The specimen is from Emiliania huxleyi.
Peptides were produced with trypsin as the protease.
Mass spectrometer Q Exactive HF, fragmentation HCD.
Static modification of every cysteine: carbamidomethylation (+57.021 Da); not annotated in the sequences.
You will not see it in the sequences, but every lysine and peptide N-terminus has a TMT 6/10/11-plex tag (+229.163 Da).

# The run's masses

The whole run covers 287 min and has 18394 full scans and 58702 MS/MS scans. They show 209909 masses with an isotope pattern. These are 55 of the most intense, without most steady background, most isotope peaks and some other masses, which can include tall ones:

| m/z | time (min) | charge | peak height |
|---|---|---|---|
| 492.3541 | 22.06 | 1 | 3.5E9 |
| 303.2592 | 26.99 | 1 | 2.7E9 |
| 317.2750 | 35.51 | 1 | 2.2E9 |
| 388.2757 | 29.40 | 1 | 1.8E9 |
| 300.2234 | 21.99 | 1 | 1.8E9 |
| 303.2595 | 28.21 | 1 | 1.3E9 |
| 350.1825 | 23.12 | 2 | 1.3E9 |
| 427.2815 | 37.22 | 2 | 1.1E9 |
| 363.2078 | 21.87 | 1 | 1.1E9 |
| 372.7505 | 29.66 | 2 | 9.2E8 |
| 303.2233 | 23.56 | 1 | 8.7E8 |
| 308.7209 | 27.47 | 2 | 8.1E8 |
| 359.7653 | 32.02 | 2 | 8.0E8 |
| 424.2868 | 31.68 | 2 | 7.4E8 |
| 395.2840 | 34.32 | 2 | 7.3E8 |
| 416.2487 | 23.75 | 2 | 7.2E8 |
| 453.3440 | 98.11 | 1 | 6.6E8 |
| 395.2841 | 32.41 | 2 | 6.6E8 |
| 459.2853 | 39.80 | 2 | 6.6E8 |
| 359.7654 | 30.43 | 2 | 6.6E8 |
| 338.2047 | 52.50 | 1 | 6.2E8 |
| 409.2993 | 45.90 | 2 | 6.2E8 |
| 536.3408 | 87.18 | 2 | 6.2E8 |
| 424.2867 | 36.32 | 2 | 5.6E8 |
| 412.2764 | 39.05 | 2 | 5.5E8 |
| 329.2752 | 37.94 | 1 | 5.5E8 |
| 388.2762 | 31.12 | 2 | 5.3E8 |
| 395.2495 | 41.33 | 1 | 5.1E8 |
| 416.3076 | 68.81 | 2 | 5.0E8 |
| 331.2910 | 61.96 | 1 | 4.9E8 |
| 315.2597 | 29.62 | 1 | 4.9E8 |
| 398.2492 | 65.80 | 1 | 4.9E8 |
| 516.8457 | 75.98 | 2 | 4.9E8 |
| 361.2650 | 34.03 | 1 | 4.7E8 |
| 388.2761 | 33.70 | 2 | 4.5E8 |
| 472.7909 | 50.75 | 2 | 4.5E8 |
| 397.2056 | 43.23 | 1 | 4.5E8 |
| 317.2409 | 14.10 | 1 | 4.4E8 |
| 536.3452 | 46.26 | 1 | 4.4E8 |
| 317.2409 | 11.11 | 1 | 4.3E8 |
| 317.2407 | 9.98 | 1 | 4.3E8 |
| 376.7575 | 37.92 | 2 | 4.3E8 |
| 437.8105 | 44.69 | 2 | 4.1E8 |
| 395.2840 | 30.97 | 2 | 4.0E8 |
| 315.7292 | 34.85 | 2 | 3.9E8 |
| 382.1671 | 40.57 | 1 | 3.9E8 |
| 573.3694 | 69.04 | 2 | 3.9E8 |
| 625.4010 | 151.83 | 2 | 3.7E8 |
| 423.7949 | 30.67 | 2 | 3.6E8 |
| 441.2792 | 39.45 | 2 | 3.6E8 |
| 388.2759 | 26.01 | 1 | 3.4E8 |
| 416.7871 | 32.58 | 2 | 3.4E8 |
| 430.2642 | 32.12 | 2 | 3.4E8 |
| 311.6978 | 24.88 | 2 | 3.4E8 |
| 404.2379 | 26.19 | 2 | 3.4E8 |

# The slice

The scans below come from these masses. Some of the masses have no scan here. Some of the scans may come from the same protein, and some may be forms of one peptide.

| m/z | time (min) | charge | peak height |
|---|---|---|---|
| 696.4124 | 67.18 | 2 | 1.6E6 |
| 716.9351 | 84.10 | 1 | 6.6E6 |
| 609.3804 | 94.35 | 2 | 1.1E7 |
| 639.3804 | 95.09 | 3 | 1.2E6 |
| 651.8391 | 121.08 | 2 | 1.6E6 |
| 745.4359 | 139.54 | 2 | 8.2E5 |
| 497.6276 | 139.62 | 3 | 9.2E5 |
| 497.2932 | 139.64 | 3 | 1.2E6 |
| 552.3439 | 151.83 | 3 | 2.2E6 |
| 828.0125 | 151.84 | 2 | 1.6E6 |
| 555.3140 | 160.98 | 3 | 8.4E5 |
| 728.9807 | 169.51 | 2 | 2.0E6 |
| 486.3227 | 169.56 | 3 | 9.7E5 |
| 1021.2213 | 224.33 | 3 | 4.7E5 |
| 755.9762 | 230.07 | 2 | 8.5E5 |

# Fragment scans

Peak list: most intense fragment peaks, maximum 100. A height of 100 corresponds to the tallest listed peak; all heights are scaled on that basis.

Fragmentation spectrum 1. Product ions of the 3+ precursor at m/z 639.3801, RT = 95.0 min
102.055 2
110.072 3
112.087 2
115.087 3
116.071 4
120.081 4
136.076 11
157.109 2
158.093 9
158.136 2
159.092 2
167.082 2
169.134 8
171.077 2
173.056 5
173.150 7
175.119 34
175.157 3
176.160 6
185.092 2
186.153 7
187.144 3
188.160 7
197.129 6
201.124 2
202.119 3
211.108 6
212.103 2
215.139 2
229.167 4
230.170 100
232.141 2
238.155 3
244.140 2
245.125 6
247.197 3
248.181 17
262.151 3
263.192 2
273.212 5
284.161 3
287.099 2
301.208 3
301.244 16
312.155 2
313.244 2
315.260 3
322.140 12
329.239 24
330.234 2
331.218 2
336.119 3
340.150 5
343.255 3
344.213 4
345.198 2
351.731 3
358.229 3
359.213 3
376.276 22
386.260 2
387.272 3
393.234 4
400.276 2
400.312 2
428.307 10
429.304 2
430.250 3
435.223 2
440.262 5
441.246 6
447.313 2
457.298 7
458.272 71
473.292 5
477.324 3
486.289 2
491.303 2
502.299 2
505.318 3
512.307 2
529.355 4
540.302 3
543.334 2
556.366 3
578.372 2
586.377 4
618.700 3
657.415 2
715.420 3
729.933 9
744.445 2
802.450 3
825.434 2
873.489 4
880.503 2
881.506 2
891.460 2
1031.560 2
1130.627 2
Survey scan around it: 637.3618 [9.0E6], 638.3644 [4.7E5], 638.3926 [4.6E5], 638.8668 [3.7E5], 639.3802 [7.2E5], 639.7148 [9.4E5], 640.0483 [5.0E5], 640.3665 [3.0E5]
Rank 1: VVTGESAIKDPVSR
Confidence: 99%
Source protein: Immune mapped protein 2 N-terminal domain-containing protein (EMIHUDRAFT_439170, R1B4T2)
Peak identities: 102.055: imm. E, 112.087: imm. R-NH3, 157.109: y1-H2O, 158.093: y1-NH3, 175.119: y1, 230.170: whole tag, 244.140: y2-H2O, 245.125: y2-NH3, 262.151: y2, 284.161: PVS internal, 301.244: a1, 312.155: DPV internal, 329.239: b1, 400.312: a2, 428.307: b2, 440.262: y4-H2O, 441.246: y4-NH3, 458.272: y4, 529.355: b3, 586.377: b4, 657.415: AIKD internal, 715.420: b5, 729.933: b10^2, 802.450: b6, 873.489: b7

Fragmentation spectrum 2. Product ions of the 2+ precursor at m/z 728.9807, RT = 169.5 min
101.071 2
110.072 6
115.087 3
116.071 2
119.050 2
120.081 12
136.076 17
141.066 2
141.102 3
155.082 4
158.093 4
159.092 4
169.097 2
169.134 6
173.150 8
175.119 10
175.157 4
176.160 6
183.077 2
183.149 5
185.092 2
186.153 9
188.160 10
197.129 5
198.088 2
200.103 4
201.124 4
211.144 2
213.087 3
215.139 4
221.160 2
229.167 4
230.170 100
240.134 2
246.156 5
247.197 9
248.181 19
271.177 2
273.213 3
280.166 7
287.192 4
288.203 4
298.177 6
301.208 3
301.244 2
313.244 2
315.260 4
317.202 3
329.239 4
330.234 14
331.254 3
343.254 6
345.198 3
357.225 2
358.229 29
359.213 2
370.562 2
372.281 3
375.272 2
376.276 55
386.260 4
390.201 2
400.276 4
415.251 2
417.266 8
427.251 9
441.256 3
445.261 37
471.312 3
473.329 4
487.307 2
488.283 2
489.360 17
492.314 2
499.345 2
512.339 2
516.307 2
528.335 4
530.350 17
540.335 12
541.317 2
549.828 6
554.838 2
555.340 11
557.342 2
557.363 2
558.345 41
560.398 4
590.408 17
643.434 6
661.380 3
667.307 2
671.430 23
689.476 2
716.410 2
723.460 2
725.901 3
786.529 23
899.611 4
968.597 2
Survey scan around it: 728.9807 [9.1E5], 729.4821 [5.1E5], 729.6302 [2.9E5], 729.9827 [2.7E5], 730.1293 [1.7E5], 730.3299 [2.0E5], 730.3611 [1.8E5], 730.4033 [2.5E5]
Rank 1: QSLLPVTIK
Confidence: 99%
Source protein: OB domain-containing protein (EMIHUDRAFT_55791, R1F600)
Peak identities: 101.071: imm. Q, 169.134: PV-CO internal, 183.149: LP-CO internal, 197.129: PV internal, 201.124: SL internal, 211.144: LP internal, 215.139: TI internal, 230.170: whole tag, 280.166: PVT-H2O internal, 298.177: PVT internal, 330.234: a1, 358.229: b1, 376.276: y1, 417.266: a2, 427.251: b2-H2O, 445.261: b2, 489.360: y2, 530.350: a3, 540.335: b3-H2O, 541.317: b3-NH3, 558.345: b3, 590.408: y3, 643.434: a4, 671.430: b4, 689.476: y4, 786.529: y5, 899.611: y6, 968.597: b7

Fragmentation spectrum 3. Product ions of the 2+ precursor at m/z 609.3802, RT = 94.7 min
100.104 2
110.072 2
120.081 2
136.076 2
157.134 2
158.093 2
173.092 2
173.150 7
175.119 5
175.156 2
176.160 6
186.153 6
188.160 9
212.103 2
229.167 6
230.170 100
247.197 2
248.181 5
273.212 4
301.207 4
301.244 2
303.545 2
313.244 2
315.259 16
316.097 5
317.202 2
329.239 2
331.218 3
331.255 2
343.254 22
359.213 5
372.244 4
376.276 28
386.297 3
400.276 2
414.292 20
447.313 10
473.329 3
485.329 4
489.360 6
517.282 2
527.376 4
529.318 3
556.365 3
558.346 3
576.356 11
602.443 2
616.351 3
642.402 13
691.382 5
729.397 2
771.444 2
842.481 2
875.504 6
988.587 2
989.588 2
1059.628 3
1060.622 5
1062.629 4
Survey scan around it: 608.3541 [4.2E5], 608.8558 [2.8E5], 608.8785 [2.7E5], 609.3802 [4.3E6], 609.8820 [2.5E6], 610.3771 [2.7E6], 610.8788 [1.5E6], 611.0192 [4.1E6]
Rank 1: LAIDEAK
Confidence: 99%
Source protein: Uncharacterized protein (EMIHUDRAFT_459428, R1DZX6)
Peak identities: 230.170: whole tag, 315.259: a1, 343.254: b1, 376.276: y1, 386.297: a2, 414.292: b2, 447.313: y2, 527.376: b3, 558.346: y3-H2O, 576.356: y3, 642.402: b4, 691.382: y4, 771.444: b5, 842.481: b6, 875.504: y6

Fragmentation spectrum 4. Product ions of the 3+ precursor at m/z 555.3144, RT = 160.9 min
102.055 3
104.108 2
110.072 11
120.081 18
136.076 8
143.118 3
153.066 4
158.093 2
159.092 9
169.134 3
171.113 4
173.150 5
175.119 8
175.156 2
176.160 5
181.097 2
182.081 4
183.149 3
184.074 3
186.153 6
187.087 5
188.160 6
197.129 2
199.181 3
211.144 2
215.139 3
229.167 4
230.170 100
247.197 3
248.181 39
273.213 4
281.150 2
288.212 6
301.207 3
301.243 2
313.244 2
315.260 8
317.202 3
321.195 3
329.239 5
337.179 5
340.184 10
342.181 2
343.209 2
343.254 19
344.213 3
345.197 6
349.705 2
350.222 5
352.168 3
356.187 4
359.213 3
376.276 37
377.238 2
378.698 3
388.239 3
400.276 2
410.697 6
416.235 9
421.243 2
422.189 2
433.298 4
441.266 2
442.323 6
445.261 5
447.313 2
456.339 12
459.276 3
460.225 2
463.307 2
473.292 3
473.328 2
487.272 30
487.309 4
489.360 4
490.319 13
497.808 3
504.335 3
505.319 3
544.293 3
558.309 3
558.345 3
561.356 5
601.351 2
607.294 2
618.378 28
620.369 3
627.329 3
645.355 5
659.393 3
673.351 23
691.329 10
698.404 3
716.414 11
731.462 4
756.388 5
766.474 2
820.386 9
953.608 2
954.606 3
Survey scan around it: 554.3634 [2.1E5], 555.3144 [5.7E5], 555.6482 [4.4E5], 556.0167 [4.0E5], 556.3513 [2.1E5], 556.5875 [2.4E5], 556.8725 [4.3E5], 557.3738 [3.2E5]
Rank 1: DAAWM[Oxidation]IIGANK
Confidence: 99%
Source protein: Uncharacterized protein (EMIHUDRAFT_459428, R1DZX6)
Peak identities: 159.092: imm. W, 230.170: whole tag, 317.202: a1, 345.197: b1, 376.276: y1, 388.239: a2, 416.235: b2, 459.276: a3, 473.292: y2-NH3, 487.272: b3, 490.319: y2, 561.356: y3, 601.351: y4-NH3, 618.378: y4, 645.355: a4, 673.351: b4, 731.462: y5, 756.388: b5-CH4SO, 820.386: b5

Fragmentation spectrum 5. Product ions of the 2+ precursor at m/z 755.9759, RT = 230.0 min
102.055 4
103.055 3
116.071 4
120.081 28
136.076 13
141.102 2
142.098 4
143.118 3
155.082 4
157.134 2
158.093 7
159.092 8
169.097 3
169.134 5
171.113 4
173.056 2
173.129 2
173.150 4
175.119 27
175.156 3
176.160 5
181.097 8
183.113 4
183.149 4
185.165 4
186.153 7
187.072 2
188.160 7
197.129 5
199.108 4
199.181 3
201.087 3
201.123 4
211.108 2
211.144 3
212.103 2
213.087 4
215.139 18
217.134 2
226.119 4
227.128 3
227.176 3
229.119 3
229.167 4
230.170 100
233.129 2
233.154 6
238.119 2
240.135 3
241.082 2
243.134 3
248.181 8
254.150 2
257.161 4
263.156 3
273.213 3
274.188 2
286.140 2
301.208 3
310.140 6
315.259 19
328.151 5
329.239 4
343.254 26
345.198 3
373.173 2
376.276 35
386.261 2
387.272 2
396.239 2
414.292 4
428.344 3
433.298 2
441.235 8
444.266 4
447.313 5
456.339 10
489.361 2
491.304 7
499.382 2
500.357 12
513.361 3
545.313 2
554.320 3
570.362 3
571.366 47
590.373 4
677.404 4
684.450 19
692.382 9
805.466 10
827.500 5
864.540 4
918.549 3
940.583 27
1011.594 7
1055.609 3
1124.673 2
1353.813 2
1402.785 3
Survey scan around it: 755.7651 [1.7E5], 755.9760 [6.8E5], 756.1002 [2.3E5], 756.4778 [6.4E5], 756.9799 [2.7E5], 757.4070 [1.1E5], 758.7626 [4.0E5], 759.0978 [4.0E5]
Rank 1: LLDLPTELLVR
Confidence: 99%
Source protein: F-box domain-containing protein (EMIHUDRAFT_76636, R1BST9)
Peak identities: 102.055: imm. E, 158.093: y1-NH3, 175.119: y1, 230.170: whole tag, 257.161: y2-NH3, 274.188: y2, 310.140: PTE-H2O internal, 315.259: a1, 328.151: PTE internal, 343.254: b1, 387.272: y3, 428.344: a2, 441.235: LPTE internal, 456.339: b2, 500.357: y4, 554.320: PTELL internal, 571.366: b3, 684.450: b4, 827.500: y7, 864.540: b6-H2O, 940.583: y8, 1011.594: b7, 1055.609: y9, 1124.673: b8

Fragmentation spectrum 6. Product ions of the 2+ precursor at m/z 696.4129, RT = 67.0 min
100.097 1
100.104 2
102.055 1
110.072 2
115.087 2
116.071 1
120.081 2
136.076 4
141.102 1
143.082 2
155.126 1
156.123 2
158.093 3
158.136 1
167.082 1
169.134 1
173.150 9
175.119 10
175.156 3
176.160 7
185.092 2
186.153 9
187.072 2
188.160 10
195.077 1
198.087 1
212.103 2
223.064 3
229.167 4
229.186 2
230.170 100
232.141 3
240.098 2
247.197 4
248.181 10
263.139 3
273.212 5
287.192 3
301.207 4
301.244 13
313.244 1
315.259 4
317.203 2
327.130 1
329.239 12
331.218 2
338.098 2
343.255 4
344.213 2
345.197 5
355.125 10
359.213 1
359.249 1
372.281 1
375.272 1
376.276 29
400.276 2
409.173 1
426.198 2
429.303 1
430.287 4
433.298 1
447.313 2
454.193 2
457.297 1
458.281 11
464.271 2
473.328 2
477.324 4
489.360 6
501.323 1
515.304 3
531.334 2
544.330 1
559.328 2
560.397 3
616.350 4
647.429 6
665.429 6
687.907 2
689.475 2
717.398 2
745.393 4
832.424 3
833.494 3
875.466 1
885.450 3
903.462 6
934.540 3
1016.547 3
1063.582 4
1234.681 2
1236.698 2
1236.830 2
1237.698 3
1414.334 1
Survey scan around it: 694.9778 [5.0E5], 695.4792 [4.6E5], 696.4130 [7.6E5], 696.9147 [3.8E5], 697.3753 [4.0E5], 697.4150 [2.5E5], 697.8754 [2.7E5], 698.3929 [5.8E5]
Rank 1: VETGESAIK
Confidence: 99%
Source protein: Immune mapped protein 2 N-terminal domain-containing protein (EMIHUDRAFT_439170, R1B4T2)
Peak identities: 102.055: imm. E, 230.170: whole tag, 301.244: a1, 329.239: b1, 359.249: y1-NH3, 376.276: y1, 430.287: a2, 458.281: b2, 489.360: y2, 531.334: a3, 559.328: b3, 560.397: y3, 616.350: b4, 647.429: y4, 717.398: a5, 745.393: b5, 832.424: b6, 833.494: y6, 875.466: a7, 885.450: b7-H2O, 903.462: b7, 934.540: y7, 1016.547: b8, 1063.582: y8

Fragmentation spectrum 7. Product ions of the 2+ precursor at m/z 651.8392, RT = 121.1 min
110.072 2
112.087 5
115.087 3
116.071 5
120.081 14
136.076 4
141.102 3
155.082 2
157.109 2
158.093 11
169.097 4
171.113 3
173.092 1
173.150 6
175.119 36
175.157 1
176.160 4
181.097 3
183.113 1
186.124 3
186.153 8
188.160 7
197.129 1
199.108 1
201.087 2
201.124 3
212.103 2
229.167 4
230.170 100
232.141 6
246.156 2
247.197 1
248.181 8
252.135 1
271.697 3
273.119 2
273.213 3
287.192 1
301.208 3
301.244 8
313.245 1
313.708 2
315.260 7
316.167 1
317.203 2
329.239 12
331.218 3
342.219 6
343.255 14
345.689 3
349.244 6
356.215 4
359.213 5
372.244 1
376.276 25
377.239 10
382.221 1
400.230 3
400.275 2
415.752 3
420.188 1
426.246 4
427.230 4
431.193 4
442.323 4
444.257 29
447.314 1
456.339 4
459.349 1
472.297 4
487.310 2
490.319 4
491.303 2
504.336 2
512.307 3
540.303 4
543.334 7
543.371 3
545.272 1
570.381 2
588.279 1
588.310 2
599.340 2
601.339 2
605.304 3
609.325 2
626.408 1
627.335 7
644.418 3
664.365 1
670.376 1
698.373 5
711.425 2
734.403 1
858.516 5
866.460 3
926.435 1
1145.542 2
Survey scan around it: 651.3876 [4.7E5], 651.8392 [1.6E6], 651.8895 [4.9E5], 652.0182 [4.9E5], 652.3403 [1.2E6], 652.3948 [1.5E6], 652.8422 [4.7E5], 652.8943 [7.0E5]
Rank 1: FYSAPAFDR
Confidence: 75%
Source protein: Uncharacterized protein (EMIHUDRAFT_459428, R1DZX6), if the peptide is right
Peak identities: 112.087: imm. R-NH3, 120.081: imm. F, 136.076: imm. Y, 157.109: y1-H2O, 158.093: y1-NH3, 175.119: y1, 230.170: whole tag, 273.119: y2-NH3, 316.167: PAF internal, 349.244: a1, 377.239: b1, 420.188: y3-NH3, 431.193: PAFD internal, 512.307: a2, 540.303: b2, 588.279: y5-NH3, 599.340: a3, 605.304: y5, 609.325: b3-H2O, 627.335: b3, 670.376: a4, 698.373: b4, 866.460: b6, 926.435: y8

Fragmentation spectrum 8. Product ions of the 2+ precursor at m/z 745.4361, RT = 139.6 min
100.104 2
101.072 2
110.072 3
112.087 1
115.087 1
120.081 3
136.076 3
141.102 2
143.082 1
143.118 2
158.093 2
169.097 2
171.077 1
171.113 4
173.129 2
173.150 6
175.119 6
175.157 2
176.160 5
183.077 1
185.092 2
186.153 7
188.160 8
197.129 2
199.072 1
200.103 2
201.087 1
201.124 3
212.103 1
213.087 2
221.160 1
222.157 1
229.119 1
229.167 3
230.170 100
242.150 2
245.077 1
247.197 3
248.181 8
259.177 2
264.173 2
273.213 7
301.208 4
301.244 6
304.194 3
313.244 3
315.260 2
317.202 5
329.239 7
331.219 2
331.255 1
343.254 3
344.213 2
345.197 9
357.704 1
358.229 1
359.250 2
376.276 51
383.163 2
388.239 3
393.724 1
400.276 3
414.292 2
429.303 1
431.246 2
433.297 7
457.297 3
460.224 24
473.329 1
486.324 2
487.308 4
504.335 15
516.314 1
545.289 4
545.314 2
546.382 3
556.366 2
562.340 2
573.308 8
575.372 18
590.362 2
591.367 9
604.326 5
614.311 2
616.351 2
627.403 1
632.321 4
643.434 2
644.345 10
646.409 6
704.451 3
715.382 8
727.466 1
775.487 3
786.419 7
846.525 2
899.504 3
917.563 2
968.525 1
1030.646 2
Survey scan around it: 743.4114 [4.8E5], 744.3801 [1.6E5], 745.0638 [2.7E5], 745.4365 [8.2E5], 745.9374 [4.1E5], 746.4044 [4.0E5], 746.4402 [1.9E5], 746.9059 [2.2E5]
Rank 1: DDLAAAISAGK
Confidence: 99%
Source protein: Uncharacterized protein (EMIHUDRAFT_459428, R1DZX6)
Peak identities: 230.170: whole tag, 317.202: a1, 344.213: y5-NH3^2, 345.197: b1, 359.250: y1-NH3, 376.276: y1, 433.297: y2, 460.224: b2, 486.324: y3-H2O, 487.308: y3-NH3, 504.335: y3, 545.314: a3, 573.308: b3, 591.367: y4, 616.351: a4, 644.345: b4, 704.451: y5, 715.382: b5, 775.487: y6, 786.419: b6, 846.525: y7, 899.504: b7, 917.563: y8, 968.525: b8-H2O, 1030.646: y9

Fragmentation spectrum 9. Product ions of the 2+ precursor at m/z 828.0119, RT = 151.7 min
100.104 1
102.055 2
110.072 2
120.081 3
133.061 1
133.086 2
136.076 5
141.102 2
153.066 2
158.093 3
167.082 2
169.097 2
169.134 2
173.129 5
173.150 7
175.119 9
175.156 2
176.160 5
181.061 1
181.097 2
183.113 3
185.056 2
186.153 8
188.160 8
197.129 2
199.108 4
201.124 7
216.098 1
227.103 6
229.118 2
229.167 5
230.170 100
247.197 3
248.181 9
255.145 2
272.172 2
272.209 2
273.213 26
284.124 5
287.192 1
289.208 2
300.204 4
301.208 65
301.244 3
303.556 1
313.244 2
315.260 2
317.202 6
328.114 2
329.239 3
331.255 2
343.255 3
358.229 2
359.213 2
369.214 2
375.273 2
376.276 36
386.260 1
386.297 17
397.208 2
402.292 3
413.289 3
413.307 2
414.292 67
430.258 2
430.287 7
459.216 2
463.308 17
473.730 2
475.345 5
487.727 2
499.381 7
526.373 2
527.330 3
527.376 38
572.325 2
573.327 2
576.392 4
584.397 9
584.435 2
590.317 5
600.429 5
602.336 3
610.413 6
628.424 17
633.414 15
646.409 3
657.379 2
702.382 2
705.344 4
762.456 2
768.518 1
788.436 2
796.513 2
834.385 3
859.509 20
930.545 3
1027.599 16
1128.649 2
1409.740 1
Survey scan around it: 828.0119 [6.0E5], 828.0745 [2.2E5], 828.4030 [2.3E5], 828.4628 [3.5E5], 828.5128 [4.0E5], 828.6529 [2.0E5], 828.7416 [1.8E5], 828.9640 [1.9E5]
Rank 1: ALLTPAPEGLSK
Confidence: 99%
Source protein: Uncharacterized protein (EMIHUDRAFT_230922, R1FGG2)
Peak identities: 102.055: imm. E, 141.102: PA-CO internal, 169.097: PA internal, 173.129: LS-CO internal, 181.097: TP-H2O internal, 183.113: LS-H2O internal, 199.108: TP internal, 201.124: LS internal, 227.103: PE internal, 230.170: whole tag, 273.213: a1, 284.124: PEG internal, 301.208: b1, 376.276: y1, 386.297: a2, 397.208: PEGL internal, 414.292: b2, 430.258: y6^2, 463.308: y2, 499.381: a3, 527.376: b3, 576.392: y3, 600.429: a4, 610.413: b4-H2O, 628.424: b4, 633.414: y4, 762.456: y5, 768.518: a6, 796.513: b6, 859.509: y6, 930.545: y7, 1027.599: y8, 1128.649: y9

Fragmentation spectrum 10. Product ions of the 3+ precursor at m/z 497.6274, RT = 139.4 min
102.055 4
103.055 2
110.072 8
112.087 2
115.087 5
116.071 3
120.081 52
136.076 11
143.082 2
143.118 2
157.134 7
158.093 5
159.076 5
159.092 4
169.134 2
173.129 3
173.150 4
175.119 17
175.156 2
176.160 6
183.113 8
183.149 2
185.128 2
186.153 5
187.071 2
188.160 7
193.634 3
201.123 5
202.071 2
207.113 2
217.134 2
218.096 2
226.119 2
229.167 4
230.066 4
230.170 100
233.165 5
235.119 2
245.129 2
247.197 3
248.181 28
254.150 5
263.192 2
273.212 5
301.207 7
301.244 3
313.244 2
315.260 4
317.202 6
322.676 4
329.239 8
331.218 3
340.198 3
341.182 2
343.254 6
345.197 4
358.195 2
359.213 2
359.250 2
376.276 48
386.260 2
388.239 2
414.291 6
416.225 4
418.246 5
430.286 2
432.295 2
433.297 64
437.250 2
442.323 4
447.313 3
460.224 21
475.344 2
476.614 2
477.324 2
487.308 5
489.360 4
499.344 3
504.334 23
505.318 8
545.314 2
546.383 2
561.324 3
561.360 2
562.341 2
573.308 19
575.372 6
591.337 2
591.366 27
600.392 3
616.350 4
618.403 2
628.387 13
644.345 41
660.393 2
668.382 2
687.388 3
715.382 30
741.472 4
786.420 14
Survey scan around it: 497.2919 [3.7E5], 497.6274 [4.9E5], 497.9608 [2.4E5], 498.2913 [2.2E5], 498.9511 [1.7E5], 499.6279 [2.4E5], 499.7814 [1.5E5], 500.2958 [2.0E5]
Rank 1: DDLAAAISAGK as its M+1 isotope
Confidence: 99%
Source protein: Uncharacterized protein (EMIHUDRAFT_459428, R1DZX6)
Peak identities: 230.170: whole tag, 317.202: a1, 345.197: b1, 359.250: y1-NH3, 376.276: y1, 433.297: y2, 460.224: b2, 487.308: y3-NH3, 504.334: y3, 545.314: a3, 573.308: b3, 591.366: y4, 616.350: a4, 644.345: b4, 687.388: a5, 715.382: b5, 786.420: b6

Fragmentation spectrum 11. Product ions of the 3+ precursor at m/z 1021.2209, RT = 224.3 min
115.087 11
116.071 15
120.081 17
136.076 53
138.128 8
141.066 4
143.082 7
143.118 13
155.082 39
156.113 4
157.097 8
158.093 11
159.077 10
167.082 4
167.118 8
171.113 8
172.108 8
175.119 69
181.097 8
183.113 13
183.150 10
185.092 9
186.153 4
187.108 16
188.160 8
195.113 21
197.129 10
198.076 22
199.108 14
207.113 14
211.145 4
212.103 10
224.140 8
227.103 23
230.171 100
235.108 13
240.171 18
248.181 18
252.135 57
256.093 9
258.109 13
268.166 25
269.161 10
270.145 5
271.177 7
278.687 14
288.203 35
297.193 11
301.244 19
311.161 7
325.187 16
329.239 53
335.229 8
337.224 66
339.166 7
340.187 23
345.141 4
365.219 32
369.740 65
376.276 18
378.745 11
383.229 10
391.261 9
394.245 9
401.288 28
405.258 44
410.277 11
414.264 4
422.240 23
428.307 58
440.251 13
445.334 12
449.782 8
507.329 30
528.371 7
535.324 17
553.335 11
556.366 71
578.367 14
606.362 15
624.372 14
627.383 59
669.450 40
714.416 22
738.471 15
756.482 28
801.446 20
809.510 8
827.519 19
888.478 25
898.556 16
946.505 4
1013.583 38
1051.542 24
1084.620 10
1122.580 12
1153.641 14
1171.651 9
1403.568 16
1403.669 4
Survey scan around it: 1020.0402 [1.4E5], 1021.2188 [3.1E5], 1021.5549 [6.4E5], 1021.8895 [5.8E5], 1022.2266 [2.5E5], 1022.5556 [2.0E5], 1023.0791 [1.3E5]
Rank 1: VVQLSAADASPPGLGLAYAYSSSPEILR
Confidence: 99%
Source protein: Uncharacterized protein (EMIHUDRAFT_459428, R1DZX6)
Peak identities: 136.076: imm. Y, 158.093: y1-NH3, 175.119: y1, 230.171: whole tag, 252.135: PPG internal, 258.109: AAD internal, 268.166: PGL internal, 271.177: y2-NH3, 288.203: y2, 301.244: a1, 325.187: PGLG internal, 329.239: b1, 339.166: SPPG internal, 340.187: PEI internal, 345.141: SAAD internal, 365.219: PPGL internal, 401.288: y3, 422.240: PPGLG internal, 428.307: b2, 528.371: a3, 535.324: PPGLGL internal, 556.366: b3, 627.383: y5, 669.450: b4, 714.416: y6, 738.471: b5-H2O, 756.482: b5, 801.446: y7, 809.510: b6-H2O, 827.519: b6, 888.478: y8, 898.556: b7, 1013.583: b8, 1051.542: y9, 1084.620: b9, 1122.580: y10, 1153.641: b10-H2O, 1171.651: b10

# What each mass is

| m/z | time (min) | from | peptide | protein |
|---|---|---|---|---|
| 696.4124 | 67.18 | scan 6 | VETGESAIK | Immune mapped protein 2 N-terminal domain-containing protein (R1B4T2) |
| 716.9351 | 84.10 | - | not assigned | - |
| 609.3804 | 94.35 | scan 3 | LAIDEAK | Uncharacterized protein (R1DZX6) |
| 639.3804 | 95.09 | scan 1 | VVTGESAIKDPVSR | Immune mapped protein 2 N-terminal domain-containing protein (R1B4T2) |
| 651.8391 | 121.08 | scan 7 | FYSAPAFDR (uncertain) | Uncharacterized protein (R1DZX6), if the peptide is right |
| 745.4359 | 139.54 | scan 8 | DDLAAAISAGK | Uncharacterized protein (R1DZX6) |
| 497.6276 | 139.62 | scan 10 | DDLAAAISAGK as its M+1 isotope | Uncharacterized protein (R1DZX6) |
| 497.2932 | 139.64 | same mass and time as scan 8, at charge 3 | DDLAAAISAGK | Uncharacterized protein (R1DZX6) |
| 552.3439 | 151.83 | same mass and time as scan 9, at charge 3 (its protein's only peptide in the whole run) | ALLTPAPEGLSK | Uncharacterized protein (R1FGG2) (rests on one peptide) |
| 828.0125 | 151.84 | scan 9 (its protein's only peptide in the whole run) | ALLTPAPEGLSK | Uncharacterized protein (R1FGG2) (rests on one peptide) |
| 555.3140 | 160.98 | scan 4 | DAAWM[Oxidation]IIGANK | Uncharacterized protein (R1DZX6) |
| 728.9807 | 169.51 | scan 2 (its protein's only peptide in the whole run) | QSLLPVTIK | OB domain-containing protein (R1F600) (rests on one peptide) |
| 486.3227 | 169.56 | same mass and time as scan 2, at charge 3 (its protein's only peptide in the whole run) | QSLLPVTIK | OB domain-containing protein (R1F600) (rests on one peptide) |
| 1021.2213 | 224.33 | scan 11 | VVQLSAADASPPGLGLAYAYSSSPEILR | Uncharacterized protein (R1DZX6) |
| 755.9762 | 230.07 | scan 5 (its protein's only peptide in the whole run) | LLDLPTELLVR | F-box domain-containing protein (R1BST9) (rests on one peptide) |

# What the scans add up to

- Scans 1 and 6: 2 peptides of Immune mapped protein 2 N-terminal domain-containing protein (EMIHUDRAFT_439170, R1B4T2). These scans cover residues 222-235 and 259-267 of its 319 residues.
- Scans 3, 4, 8, 10 and 11: 4 peptides of Uncharacterized protein (EMIHUDRAFT_459428, R1DZX6). These scans cover residues 28-38, 126-132, 296-306 and 374-401 of its 562 residues. Scan 7 may belong here too.